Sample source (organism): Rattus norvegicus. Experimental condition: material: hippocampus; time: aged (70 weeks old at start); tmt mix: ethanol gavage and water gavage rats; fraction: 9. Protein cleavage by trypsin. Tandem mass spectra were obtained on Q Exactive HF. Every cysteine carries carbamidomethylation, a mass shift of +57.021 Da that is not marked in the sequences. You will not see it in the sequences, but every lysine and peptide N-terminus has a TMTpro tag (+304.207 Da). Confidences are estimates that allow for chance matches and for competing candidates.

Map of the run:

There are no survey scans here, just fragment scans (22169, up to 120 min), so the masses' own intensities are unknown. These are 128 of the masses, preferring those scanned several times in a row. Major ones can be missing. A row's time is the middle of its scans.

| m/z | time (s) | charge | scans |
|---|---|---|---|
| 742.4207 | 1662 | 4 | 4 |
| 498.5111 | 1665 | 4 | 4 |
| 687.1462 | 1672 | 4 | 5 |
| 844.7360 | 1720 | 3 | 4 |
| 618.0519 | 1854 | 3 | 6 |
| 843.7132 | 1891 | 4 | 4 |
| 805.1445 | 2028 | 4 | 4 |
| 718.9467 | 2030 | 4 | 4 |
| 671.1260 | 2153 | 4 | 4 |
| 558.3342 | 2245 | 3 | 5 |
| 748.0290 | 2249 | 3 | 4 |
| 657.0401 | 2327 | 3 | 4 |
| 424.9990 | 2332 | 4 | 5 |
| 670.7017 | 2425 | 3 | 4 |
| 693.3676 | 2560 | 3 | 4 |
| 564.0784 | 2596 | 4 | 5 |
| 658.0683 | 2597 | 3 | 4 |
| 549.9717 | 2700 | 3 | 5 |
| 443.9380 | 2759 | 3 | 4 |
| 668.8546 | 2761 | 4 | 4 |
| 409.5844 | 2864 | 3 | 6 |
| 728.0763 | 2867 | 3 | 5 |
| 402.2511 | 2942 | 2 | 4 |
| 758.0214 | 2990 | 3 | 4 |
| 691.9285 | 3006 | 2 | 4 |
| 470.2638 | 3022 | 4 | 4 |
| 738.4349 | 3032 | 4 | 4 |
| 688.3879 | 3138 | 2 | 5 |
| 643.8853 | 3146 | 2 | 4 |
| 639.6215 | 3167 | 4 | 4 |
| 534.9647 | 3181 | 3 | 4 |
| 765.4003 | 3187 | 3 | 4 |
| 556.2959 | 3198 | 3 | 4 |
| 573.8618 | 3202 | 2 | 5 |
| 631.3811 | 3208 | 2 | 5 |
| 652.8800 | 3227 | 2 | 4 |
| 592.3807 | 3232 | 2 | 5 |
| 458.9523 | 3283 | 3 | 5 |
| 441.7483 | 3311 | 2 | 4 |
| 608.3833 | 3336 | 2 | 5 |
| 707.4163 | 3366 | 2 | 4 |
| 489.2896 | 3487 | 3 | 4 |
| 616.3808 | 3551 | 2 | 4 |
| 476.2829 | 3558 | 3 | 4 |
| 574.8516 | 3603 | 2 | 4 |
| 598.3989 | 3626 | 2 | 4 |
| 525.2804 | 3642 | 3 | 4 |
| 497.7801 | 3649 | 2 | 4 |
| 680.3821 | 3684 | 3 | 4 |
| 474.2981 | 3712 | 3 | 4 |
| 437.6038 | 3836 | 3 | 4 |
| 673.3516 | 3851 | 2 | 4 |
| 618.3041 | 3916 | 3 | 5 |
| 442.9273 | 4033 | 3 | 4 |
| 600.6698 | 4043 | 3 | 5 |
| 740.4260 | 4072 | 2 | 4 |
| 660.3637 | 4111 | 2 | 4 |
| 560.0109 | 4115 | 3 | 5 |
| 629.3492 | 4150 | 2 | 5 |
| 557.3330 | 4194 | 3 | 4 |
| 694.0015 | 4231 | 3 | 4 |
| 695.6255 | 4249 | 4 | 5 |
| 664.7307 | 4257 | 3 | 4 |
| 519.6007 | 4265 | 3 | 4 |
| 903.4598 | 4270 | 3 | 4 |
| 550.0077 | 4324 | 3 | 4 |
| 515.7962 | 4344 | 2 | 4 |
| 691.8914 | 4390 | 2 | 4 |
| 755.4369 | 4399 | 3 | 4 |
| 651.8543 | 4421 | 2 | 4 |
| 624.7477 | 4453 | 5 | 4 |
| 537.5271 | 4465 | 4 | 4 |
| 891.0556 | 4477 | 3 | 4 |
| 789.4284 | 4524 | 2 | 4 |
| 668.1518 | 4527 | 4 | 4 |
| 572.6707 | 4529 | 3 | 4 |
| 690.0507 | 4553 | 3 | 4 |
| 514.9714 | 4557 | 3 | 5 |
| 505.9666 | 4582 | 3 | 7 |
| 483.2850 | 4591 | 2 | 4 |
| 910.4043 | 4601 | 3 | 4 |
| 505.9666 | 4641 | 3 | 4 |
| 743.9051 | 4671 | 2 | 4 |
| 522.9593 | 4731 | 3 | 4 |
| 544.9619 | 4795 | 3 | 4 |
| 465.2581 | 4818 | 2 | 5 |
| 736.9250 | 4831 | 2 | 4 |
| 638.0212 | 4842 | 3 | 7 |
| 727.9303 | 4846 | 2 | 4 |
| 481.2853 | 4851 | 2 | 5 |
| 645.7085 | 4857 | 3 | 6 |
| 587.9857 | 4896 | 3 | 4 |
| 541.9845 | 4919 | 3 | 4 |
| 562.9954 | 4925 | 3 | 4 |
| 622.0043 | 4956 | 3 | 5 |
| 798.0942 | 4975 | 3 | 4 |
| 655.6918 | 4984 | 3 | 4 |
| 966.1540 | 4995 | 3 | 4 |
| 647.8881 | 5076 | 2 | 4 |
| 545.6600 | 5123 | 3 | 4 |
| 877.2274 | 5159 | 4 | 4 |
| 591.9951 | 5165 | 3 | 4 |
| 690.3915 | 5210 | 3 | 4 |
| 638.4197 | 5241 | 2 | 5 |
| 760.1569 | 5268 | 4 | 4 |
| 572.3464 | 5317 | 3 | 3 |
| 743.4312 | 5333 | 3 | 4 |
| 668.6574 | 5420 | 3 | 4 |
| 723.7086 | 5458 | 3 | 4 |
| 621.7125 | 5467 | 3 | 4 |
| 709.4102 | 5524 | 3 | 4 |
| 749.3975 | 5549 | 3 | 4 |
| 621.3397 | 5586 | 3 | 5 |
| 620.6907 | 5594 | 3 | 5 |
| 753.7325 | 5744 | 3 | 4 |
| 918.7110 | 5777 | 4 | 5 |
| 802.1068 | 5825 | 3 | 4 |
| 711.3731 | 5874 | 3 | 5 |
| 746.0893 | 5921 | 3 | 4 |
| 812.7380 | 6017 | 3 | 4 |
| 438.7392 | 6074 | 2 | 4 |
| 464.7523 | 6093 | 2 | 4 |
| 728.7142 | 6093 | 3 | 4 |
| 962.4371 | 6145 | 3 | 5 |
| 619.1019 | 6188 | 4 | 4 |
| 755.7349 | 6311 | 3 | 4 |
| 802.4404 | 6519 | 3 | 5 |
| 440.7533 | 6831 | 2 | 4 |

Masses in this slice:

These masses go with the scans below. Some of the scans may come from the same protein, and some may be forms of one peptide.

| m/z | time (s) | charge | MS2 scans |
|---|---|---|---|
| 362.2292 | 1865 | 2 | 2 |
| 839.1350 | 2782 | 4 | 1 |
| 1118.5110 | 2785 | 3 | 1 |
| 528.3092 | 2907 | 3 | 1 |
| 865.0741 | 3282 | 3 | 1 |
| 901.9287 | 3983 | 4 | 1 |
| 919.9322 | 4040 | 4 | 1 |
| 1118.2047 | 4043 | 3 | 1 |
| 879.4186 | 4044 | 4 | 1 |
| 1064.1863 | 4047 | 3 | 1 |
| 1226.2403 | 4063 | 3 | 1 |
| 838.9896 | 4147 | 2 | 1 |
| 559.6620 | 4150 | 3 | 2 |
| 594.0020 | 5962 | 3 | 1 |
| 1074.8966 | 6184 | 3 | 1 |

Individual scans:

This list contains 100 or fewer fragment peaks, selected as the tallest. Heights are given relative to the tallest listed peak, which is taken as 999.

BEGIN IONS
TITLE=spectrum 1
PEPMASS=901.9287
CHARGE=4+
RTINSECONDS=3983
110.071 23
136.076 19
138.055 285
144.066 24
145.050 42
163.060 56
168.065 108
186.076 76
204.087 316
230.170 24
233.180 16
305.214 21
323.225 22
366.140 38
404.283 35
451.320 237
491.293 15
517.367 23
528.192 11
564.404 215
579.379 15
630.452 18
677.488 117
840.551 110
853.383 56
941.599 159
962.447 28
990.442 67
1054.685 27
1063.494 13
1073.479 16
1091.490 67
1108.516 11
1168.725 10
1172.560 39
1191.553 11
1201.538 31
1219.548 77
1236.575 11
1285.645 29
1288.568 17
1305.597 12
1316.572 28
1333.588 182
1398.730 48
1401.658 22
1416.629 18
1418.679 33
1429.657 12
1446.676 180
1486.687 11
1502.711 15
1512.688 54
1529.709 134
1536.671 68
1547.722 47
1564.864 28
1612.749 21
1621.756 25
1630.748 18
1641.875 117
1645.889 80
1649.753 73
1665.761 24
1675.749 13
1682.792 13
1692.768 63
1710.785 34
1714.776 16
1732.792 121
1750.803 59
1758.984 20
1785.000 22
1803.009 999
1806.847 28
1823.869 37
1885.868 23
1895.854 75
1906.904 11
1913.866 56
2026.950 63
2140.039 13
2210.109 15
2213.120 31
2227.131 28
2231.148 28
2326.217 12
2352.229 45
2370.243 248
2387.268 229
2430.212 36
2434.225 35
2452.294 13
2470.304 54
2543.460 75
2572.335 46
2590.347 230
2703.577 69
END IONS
Peak assignments:
204.087  oxonium HexNAc
138.055  oxonium HexNAc fragment
451.320  y1
2590.347  Y1
2387.268  Y0
564.404  y2
1333.588  b8
1446.676  b9
941.599  y5
1529.709  b10-H2O
677.488  y3
840.551  y4
168.065  oxonium HexNAc-2H2O
1219.548  b7
186.076  oxonium HexNAc-H2O
990.442  b5
1091.490  b6
1692.768  b11-H2O
853.383  b4
1547.722  b10
366.140  oxonium HexHexNAc
1823.869  b12
1710.785  b11
1418.679  a9
1201.538  b7-H2O
1316.572  b8-NH3
962.447  a5
1806.847  b12-NH3
1054.685  y6
144.066  oxonium HexNAc fragment
110.071  imm(H)
305.214  intact tag
136.076  imm(Y)
1073.479  b6-H2O
491.293  b1
1063.494  a6
1682.792  a11
1429.657  b9-NH3
1305.597  a8
528.192  oxonium Hex2HexNAc
1191.553  a7
1168.725  y7
Rank 1: WSCDHTQN(HexNAc2Hex5)ITYLLK as its M+1 isotope
ID confidence: 90%
From: Oligodendrocyte-myelin glycoprotein (Omg, F7EYB9)

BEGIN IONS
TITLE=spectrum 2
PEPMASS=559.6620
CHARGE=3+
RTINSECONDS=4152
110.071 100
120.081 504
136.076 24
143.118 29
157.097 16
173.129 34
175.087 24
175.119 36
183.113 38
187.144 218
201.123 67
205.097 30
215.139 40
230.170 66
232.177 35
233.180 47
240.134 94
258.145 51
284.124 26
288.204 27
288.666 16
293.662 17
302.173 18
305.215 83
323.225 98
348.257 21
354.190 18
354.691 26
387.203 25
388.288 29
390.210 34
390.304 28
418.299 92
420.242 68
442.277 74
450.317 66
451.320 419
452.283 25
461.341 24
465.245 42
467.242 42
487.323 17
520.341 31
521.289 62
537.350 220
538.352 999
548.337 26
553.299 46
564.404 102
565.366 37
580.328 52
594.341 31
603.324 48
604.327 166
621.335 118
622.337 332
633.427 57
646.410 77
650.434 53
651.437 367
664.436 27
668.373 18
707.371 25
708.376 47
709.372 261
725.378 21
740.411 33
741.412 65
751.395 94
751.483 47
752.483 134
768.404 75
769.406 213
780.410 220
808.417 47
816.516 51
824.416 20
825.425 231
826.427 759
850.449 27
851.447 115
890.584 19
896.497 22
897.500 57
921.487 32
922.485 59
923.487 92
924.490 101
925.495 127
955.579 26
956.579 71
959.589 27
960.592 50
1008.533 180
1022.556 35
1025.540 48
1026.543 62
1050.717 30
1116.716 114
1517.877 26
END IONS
Peak assignments:
538.352  y2
826.427  b5
120.081  imm(F)
451.320  y1
651.437  y3
622.337  b3
187.144  internal TL-CO
769.406  b4
1008.533  b7-H2O
604.327  b3-H2O
752.483  y4
925.495  b6
240.134  internal GVT-H2O
751.395  b4-H2O
305.215  intact tag
420.242  b1
201.123  internal VT
741.412  a4
521.289  b2
1026.543  b7
897.500  a6
633.427  y3-H2O
258.145  internal GVT
808.417  b5-H2O
215.139  internal TL
183.113  internal VT-H2O
173.129  internal VT-CO
520.341  y2-H2O
594.341  a3
205.097  internal FG
302.173  internal TLS
157.097  internal GV
Rank 1: DTTFGVTLSK
ID confidence: 99%
From: Oligodendrocyte-myelin glycoprotein (Omg, F7EYB9)

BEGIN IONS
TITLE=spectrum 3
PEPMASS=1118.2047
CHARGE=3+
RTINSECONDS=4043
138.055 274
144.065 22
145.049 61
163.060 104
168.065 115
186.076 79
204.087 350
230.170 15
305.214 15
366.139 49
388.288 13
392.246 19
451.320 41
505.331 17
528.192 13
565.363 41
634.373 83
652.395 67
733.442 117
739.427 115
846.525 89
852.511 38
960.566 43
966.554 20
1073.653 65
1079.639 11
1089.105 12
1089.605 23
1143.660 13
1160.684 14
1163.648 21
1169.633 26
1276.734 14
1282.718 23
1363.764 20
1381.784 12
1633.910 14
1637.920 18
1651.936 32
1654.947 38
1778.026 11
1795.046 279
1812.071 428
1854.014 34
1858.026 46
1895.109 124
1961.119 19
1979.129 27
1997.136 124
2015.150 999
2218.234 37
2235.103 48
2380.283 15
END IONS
Peak assignments:
2015.150  Y1
1812.071  Y0
204.087  oxonium HexNAc
138.055  oxonium HexNAc fragment
733.442  b4
168.065  oxonium HexNAc-2H2O
739.427  y4
846.525  b5
634.373  b3
186.076  oxonium HexNAc-H2O
652.395  y3
1073.653  b7
366.139  oxonium HexHexNAc
960.566  b6
451.320  y1
565.363  y2
852.511  y5
2218.234  Y2
144.065  oxonium HexNAc fragment
966.554  y6
392.246  b1
505.331  b2
305.214  intact tag
2380.283  Y3
1160.684  b8
528.192  oxonium Hex2HexNAc
1143.660  b8-NH3
1079.639  y7
Rank 1: SLEVLN(HexNAc2Hex7)LSSNK
ID confidence: 90%
From: Oligodendrocyte-myelin glycoprotein (Omg, F7EYB9)

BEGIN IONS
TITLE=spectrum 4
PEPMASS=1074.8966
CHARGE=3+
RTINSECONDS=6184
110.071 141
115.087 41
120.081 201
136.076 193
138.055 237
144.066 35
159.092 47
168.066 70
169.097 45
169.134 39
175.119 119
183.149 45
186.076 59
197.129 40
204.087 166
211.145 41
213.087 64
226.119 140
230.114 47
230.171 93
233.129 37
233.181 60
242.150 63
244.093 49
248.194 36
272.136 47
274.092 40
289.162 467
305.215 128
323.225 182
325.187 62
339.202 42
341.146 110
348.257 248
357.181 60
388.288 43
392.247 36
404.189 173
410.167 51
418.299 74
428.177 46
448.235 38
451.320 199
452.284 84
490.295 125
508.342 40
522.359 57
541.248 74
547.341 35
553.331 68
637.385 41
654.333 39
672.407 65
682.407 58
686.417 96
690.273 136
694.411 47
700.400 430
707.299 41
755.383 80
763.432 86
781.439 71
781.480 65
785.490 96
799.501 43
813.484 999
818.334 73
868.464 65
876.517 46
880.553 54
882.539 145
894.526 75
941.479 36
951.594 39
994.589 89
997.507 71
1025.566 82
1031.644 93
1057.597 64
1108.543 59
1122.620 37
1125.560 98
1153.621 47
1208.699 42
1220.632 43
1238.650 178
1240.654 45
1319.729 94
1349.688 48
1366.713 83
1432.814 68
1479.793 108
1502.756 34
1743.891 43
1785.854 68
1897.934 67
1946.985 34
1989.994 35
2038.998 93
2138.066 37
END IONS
Peak assignments:
813.484  b4
289.162  y2
700.400  b3
120.081  imm(F)
1238.650  y10
404.189  y3
110.071  imm(H)
690.273  internal PDQSFD
305.215  intact tag
175.119  y1
341.146  internal PDQ
1479.793  y12
1125.560  y9
785.490  a4
452.284  b1
1366.713  y11
1025.566  b6
755.383  y6
541.248  y4
997.507  y8
553.331  b2
868.464  y7
672.407  a3
213.087  internal PD
242.150  internal QL
1108.543  y9-NH3
244.093  internal DQ
1349.688  y11-NH3
272.136  y2-NH3
1153.621  b7
428.177  internal PDQS
183.149  internal IP-CO
1240.654  b8
1220.632  y10-H2O
1743.891  b12
211.145  internal IP
654.333  y5
1502.756  b10
Rank 1: FTFIPDQSFDQLLQLQEITLHN(deam)NR
ID confidence: 99%
From: Oligodendrocyte-myelin glycoprotein (Omg, F7EYB9)

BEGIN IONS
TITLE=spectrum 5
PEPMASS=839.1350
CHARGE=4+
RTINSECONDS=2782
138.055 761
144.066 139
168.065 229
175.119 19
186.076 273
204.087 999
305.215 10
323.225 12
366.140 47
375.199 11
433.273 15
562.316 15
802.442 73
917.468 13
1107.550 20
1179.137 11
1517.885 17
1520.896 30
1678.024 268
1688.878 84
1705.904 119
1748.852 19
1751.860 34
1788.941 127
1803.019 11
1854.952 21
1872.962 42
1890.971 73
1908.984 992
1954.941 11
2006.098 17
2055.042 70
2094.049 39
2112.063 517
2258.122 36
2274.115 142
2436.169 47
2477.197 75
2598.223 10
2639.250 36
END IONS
Peak assignments:
204.087  oxonium HexNAc
1908.984  Y1
138.055  oxonium HexNAc fragment
2112.063  Y2
186.076  oxonium HexNAc-H2O
168.065  oxonium HexNAc-2H2O
2274.115  Y3
144.066  oxonium HexNAc fragment
1705.904  Y0
802.442  y7
2055.042  Y1+Fuc
2436.169  Y4
366.140  oxonium HexHexNAc
2258.122  Y2+Fuc
175.119  y1
433.273  b1
562.316  b2
917.468  y8
375.199  y3
305.215  intact tag
2598.223  Y5
Rank 1: QELN(HexNAc5Hex3Fuc1)DSLQVAER
ID confidence: 90%
From: Clusterin (Clu, P05371)

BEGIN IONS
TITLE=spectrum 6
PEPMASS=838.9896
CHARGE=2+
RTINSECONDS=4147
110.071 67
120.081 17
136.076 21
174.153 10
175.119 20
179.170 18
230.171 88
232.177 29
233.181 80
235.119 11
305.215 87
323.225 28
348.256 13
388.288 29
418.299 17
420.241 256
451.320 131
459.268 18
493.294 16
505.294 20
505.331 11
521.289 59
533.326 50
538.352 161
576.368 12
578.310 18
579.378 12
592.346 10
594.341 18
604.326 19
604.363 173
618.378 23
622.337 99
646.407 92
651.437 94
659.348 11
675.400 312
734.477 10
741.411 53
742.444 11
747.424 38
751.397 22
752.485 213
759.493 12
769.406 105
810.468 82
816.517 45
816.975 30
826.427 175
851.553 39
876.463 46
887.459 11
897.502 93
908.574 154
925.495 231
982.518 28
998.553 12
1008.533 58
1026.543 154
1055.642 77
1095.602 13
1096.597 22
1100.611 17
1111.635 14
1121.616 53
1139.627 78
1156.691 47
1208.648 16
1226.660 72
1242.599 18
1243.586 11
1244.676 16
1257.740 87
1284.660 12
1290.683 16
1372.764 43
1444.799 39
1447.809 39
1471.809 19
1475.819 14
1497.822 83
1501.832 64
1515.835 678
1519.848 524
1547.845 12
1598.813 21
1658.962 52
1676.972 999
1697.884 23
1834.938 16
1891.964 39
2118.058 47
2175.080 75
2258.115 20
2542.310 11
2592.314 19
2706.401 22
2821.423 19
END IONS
Same neutral mass as scan 2, in a different charge state and at about the same time. The peaks in common include scan 2's b4, b5, b6, b7, y1, y2, y3 and y4.
Peak assignments:
1676.972  precursor
420.241  b1
925.495  b6
752.485  y4
826.427  b5
538.352  y2
908.574  y6
1026.543  b7
451.320  y1
769.406  b4
622.337  b3
651.437  y3
897.502  a6
305.215  intact tag
1257.740  y9
1139.627  b8
1055.642  y7
1226.660  b9
521.289  b2
1008.533  b7-H2O
1121.616  b8-H2O
741.411  a4
1156.691  y8
851.553  y5
751.397  b4-H2O
604.326  b3-H2O
594.341  a3
120.081  imm(F)
493.294  a2
1208.648  b9-H2O
1111.635  a8
998.553  a7
734.477  y4-H2O
Rank 1: DTTFGVTLSK
ID confidence: 99%
From: Oligodendrocyte-myelin glycoprotein (Omg, F7EYB9)

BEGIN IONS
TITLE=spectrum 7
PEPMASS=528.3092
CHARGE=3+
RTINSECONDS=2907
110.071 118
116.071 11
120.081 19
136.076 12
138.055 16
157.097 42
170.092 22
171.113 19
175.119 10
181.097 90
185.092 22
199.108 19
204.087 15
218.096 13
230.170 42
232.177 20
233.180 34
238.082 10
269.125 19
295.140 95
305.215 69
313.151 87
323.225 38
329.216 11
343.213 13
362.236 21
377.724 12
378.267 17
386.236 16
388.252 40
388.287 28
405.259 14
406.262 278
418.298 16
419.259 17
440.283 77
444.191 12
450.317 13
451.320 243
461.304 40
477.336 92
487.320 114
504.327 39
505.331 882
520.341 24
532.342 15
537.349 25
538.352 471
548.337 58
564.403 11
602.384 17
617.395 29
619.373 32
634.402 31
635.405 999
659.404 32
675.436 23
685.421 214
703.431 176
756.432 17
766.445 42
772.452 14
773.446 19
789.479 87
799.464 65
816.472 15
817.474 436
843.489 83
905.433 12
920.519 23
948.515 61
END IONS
Peak assignments:
635.405  y3
505.331  b2
538.352  y2
817.474  b5
406.262  b1
451.320  y1
685.421  b4-H2O
703.431  b4
487.320  b2-H2O
295.140  internal PTN-H2O
477.336  a2
181.097  internal PT-H2O
313.151  internal PTN
789.479  a5
305.215  intact tag
799.464  b5-H2O
948.515  b6
157.097  internal PS-CO
766.445  y4
617.395  y3-H2O
520.341  y2-H2O
675.436  a4
920.519  a6
185.092  internal PS
171.113  internal PT-CO
199.108  internal PT
602.384  b3
378.267  a1
444.191  internal PTNM
Rank 1: TVPTNMPSK
ID confidence: 99%
From: Oligodendrocyte-myelin glycoprotein (Omg, F7EYB9)

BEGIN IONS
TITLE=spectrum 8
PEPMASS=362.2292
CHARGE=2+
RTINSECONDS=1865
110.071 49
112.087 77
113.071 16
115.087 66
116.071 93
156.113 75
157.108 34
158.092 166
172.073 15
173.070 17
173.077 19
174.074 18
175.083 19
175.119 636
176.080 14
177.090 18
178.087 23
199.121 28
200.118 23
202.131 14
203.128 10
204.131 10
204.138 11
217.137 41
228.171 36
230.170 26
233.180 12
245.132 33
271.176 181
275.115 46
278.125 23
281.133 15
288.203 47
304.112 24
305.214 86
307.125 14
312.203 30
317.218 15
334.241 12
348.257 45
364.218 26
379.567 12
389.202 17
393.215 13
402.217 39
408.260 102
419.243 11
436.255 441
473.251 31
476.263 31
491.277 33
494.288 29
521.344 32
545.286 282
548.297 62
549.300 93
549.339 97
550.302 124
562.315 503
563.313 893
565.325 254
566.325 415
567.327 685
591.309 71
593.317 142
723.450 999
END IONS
Peak assignments: no assignments
Rank 1: none found

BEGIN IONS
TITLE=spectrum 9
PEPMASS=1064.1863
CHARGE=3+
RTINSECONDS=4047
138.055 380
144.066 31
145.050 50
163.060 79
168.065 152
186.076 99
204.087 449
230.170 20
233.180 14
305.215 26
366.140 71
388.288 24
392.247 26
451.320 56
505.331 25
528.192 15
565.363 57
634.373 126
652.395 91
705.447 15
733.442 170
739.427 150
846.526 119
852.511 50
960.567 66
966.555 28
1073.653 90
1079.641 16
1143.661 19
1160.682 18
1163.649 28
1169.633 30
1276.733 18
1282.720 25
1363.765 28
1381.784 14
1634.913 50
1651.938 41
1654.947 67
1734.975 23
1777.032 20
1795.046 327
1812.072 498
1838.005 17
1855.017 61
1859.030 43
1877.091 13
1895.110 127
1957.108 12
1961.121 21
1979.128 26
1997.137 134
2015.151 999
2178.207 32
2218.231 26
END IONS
Peak assignments:
2015.151  Y1
1812.072  Y0
204.087  oxonium HexNAc
138.055  oxonium HexNAc fragment
733.442  b4
168.065  oxonium HexNAc-2H2O
739.427  y4
634.373  b3
846.526  b5
186.076  oxonium HexNAc-H2O
652.395  y3
1073.653  b7
366.140  oxonium HexHexNAc
960.567  b6
565.363  y2
451.320  y1
852.511  y5
144.066  oxonium HexNAc fragment
966.555  y6
2218.231  Y2
305.215  intact tag
392.247  b1
505.331  b2
1143.661  b8-NH3
1160.682  b8
1079.641  y7
528.192  oxonium Hex2HexNAc
705.447  a4
Rank 1: SLEVLN(HexNAc2Hex6)LSSNK
ID confidence: 90%
From: Oligodendrocyte-myelin glycoprotein (Omg, F7EYB9)

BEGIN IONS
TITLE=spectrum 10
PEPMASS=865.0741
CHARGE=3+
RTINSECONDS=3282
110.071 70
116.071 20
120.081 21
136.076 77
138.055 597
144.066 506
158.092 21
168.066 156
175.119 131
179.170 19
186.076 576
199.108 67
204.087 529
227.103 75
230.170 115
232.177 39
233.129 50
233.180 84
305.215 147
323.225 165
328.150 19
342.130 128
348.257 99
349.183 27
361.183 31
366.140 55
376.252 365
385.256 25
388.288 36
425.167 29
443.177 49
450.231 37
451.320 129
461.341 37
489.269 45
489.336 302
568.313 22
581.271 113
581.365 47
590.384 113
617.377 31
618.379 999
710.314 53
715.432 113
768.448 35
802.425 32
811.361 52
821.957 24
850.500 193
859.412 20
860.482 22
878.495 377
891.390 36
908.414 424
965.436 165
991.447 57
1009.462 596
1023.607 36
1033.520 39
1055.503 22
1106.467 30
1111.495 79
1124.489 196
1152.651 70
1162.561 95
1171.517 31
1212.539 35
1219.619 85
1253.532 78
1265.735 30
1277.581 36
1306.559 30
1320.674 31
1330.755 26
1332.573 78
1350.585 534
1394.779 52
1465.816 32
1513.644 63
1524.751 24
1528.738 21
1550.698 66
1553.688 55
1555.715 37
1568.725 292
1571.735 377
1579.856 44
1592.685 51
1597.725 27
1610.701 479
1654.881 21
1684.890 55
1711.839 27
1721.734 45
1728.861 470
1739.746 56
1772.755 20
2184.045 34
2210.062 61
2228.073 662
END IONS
Peak assignments:
618.379  b3
2228.073  Y0
138.055  oxonium HexNAc fragment
1009.462  y9
186.076  oxonium HexNAc-H2O
1350.585  y12
204.087  oxonium HexNAc
144.066  oxonium HexNAc fragment
1610.701  y14
908.414  y8
878.495  b5
376.252  b1
489.336  b2
1124.489  y10
850.500  a5
168.066  oxonium HexNAc-2H2O
305.215  intact tag
175.119  y1
342.130  internal PED
581.271  y5
715.432  b4
590.384  a3
348.257  a1
1219.619  b8
1253.532  y11
1332.573  y12-H2O
136.076  imm(Y)
227.103  internal EP
199.108  internal TP
1513.644  y13
991.447  y9-H2O
1739.746  y15
366.140  oxonium HexHexNAc
710.314  y6
811.361  y7
1592.685  y14-H2O
443.177  internal PEDT
1721.734  y15-H2O
461.341  a2
450.231  y4
891.390  y8-NH3
1320.674  b9
349.183  y3
860.482  b5-H2O
158.092  y1-NH3
328.150  internal PTE
Rank 1: ALEPYPEDTPTEMTSSR and O-linked sugar of composition HexNAc1Hex1 (+365.132 Da), position not fixed by the fragments
ID confidence: 90%
From: Oligodendrocyte-myelin glycoprotein (Omg, F7EYB9)

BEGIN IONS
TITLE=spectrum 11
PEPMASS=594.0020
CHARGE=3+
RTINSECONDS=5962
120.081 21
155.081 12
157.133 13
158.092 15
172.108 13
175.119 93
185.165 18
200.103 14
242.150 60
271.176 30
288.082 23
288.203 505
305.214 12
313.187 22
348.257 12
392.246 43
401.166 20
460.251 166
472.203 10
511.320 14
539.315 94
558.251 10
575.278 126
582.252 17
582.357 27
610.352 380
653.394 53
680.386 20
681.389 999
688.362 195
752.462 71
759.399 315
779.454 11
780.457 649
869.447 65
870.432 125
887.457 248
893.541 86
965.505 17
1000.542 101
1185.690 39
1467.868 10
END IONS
Peak assignments:
681.389  b4
780.457  b5
288.203  y2
610.352  b3
759.399  y7
887.457  y8
688.362  y6
460.251  y4
575.278  y5
870.432  y8-NH3
1000.542  y9
539.315  b2
175.119  y1
893.541  b6
752.462  a5
869.447  y8-H2O
242.150  internal IQ
653.394  a4
392.246  b1
271.176  y2-NH3
582.357  a3
288.082  internal DGD
313.187  internal IQA
120.081  imm(F)
401.166  internal LDGD
158.092  y1-NH3
200.103  internal QA
511.320  a2
172.108  internal QA-CO
305.214  intact tag
558.251  y5-NH3
Rank 1: SFAAVIQALDGDIR
ID confidence: 99%
From: Squalene synthase (Fdft1, Q02769)

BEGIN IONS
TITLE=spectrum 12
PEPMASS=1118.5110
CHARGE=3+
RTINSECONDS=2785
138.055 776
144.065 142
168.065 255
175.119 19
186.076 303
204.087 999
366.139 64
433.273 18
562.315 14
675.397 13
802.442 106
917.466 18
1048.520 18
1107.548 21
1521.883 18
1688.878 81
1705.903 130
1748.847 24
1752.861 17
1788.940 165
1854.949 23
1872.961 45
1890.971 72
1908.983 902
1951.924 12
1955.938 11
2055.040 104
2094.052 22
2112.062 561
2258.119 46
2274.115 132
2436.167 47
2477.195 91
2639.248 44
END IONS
Peak assignments:
204.087  oxonium HexNAc
1908.983  Y1
138.055  oxonium HexNAc fragment
2112.062  Y2
186.076  oxonium HexNAc-H2O
168.065  oxonium HexNAc-2H2O
144.065  oxonium HexNAc fragment
2274.115  Y3
1705.903  Y0
802.442  y7
2055.040  Y1+Fuc
366.139  oxonium HexHexNAc
2436.167  Y4
2258.119  Y2+Fuc
175.119  y1
433.273  b1
917.466  y8
562.315  b2
675.397  b3
Rank 1: QELN(HexNAc5Hex3Fuc1)DSLQVAER
ID confidence: 90%
From: Clusterin (Clu, P05371)

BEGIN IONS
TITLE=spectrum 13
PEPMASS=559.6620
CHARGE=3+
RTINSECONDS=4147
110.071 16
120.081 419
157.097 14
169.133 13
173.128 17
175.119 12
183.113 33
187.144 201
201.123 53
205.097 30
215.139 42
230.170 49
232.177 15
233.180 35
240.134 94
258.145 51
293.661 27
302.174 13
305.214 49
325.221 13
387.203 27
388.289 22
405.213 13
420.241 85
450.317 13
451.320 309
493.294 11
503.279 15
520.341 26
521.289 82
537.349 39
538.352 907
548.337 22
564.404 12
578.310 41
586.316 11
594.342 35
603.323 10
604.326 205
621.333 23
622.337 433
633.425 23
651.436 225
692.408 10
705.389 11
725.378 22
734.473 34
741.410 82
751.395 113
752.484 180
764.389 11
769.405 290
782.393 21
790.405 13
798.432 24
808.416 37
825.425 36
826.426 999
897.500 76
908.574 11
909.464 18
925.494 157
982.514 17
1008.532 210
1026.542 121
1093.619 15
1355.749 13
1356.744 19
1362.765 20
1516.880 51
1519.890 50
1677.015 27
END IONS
The same precursor as scan 2 and at about the same time. Recurring here: that scan's b4, b5, b6, b7, y1, y2, y3 and y4.
Peak assignments:
826.426  b5
538.352  y2
622.337  b3
120.081  imm(F)
451.320  y1
769.405  b4
651.436  y3
1008.532  b7-H2O
604.326  b3-H2O
187.144  internal TL-CO
752.484  y4
925.494  b6
1026.542  b7
751.395  b4-H2O
240.134  internal GVT-H2O
420.241  b1
521.289  b2
741.410  a4
897.500  a6
201.123  internal VT
258.145  internal GVT
305.214  intact tag
215.139  internal TL
808.416  b5-H2O
594.342  a3
734.473  y4-H2O
183.113  internal VT-H2O
205.097  internal FG
520.341  y2-H2O
798.432  a5
633.425  y3-H2O
173.128  internal VT-CO
503.279  b2-H2O
157.097  internal GV
405.213  internal TFGV
302.174  internal TLS
493.294  a2
908.574  y6
Rank 1: DTTFGVTLSK
ID confidence: 99%
From: Oligodendrocyte-myelin glycoprotein (Omg, F7EYB9)

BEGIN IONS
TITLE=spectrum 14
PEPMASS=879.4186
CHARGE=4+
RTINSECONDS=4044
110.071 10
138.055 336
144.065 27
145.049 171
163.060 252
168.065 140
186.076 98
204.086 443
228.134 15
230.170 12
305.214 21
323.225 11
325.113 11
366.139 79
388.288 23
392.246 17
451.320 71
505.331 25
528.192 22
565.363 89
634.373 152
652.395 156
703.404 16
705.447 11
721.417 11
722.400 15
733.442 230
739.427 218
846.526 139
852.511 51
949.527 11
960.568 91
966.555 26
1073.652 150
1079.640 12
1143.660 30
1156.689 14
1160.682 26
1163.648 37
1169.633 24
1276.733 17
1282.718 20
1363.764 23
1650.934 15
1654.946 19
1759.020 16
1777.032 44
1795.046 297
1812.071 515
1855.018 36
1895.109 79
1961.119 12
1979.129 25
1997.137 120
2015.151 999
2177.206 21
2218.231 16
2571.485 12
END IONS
Peak assignments:
2015.151  Y1
1812.071  Y0
204.086  oxonium HexNAc
138.055  oxonium HexNAc fragment
733.442  b4
739.427  y4
652.395  y3
634.373  b3
1073.652  b7
168.065  oxonium HexNAc-2H2O
846.526  b5
186.076  oxonium HexNAc-H2O
960.568  b6
565.363  y2
366.139  oxonium HexHexNAc
451.320  y1
852.511  y5
1143.660  b8-NH3
144.065  oxonium HexNAc fragment
1160.682  b8
966.555  y6
505.331  b2
528.192  oxonium Hex2HexNAc
305.214  intact tag
392.246  b1
2218.231  Y2
228.134  internal LN
722.400  y4-NH3
1079.640  y7
705.447  a4
949.527  y6-NH3
721.417  y4-H2O
Rank 1: SLEVLN(HexNAc2Hex8)LSSNK
ID confidence: 90%
From: Oligodendrocyte-myelin glycoprotein (Omg, F7EYB9)

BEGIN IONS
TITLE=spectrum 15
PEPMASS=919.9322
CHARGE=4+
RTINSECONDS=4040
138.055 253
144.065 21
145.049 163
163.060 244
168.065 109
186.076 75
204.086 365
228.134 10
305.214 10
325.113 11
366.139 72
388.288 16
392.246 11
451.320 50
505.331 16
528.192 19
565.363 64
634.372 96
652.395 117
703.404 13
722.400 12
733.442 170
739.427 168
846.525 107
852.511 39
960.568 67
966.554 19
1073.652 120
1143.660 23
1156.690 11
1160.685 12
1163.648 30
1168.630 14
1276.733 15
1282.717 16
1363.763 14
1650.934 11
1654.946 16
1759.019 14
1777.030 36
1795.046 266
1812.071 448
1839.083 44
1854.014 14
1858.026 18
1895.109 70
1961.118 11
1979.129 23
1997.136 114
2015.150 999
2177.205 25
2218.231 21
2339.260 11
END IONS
Peak assignments:
2015.150  Y1
1812.071  Y0
204.086  oxonium HexNAc
138.055  oxonium HexNAc fragment
733.442  b4
739.427  y4
1073.652  b7
652.395  y3
168.065  oxonium HexNAc-2H2O
846.525  b5
634.372  b3
186.076  oxonium HexNAc-H2O
366.139  oxonium HexHexNAc
960.568  b6
565.363  y2
451.320  y1
852.511  y5
1143.660  b8-NH3
2218.231  Y2
144.065  oxonium HexNAc fragment
966.554  y6
528.192  oxonium Hex2HexNAc
505.331  b2
1160.685  b8
722.400  y4-NH3
392.246  b1
305.214  intact tag
228.134  internal LN
Rank 1: SLEVLN(HexNAc2Hex9)LSSNK
ID confidence: 90%
From: Oligodendrocyte-myelin glycoprotein (Omg, F7EYB9)

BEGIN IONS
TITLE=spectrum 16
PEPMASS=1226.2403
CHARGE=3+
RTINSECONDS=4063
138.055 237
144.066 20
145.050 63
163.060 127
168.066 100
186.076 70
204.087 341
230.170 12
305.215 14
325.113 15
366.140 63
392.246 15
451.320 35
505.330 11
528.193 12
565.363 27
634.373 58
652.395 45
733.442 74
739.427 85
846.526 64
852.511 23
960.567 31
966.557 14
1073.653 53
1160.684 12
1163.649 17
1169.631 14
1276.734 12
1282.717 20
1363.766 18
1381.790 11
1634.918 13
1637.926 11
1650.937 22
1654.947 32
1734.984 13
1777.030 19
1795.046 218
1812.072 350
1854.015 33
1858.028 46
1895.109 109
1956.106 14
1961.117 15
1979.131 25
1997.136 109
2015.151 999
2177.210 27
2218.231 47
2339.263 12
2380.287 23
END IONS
Peak assignments:
2015.151  Y1
1812.072  Y0
204.087  oxonium HexNAc
138.055  oxonium HexNAc fragment
168.066  oxonium HexNAc-2H2O
739.427  y4
733.442  b4
186.076  oxonium HexNAc-H2O
846.526  b5
366.140  oxonium HexHexNAc
634.373  b3
1073.653  b7
2218.231  Y2
652.395  y3
451.320  y1
960.567  b6
565.363  y2
852.511  y5
2380.287  Y3
144.066  oxonium HexNAc fragment
392.246  b1
305.215  intact tag
966.557  y6
528.193  oxonium Hex2HexNAc
1160.684  b8
505.330  b2
Rank 1: SLEVLN(HexNAc2Hex9)LSSNK
ID confidence: 90%
From: Oligodendrocyte-myelin glycoprotein (Omg, F7EYB9)

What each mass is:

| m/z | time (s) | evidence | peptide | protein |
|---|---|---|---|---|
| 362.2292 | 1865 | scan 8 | unlabelled | - |
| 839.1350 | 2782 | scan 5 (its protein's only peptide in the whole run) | QELN(HexNAc5Hex3Fuc1)DSLQVAER | Clu (rests on one peptide) |
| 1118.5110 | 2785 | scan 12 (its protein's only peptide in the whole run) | QELN(HexNAc5Hex3Fuc1)DSLQVAER | Clu (rests on one peptide) |
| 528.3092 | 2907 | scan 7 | TVPTNMPSK | Omg |
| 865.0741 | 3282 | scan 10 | ALEPYPEDTPTEMTSSR with O-linked sugar of composition HexNAc1Hex1 (+365.132 Da); the site is not settled | Omg |
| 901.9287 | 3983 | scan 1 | WSCDHTQN(HexNAc2Hex5)ITYLLK as its M+1 isotope | Omg |
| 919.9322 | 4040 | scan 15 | SLEVLN(HexNAc2Hex9)LSSNK | Omg |
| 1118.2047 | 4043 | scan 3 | SLEVLN(HexNAc2Hex7)LSSNK | Omg |
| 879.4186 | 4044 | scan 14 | SLEVLN(HexNAc2Hex8)LSSNK | Omg |
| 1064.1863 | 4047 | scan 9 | SLEVLN(HexNAc2Hex6)LSSNK | Omg |
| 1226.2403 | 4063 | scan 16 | SLEVLN(HexNAc2Hex9)LSSNK | Omg |
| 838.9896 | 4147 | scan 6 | DTTFGVTLSK | Omg |
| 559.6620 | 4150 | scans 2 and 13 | DTTFGVTLSK | Omg |
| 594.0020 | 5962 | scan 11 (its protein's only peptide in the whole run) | SFAAVIQALDGDIR | Fdft1 (rests on one peptide) |
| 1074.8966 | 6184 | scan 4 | FTFIPDQSFDQLLQLQEITLHN(deam)NR | Omg |

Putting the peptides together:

- Scans 1, 2, 3, 4, 6, 7, 9, 10, 13, 14, 15 and 16: 6 peptides of Oligodendrocyte-myelin glycoprotein (Omg, F7EYB9). These scans cover residues 150-160, 163-171, 206-243, 314-323 and 333-349 of its 443 residues.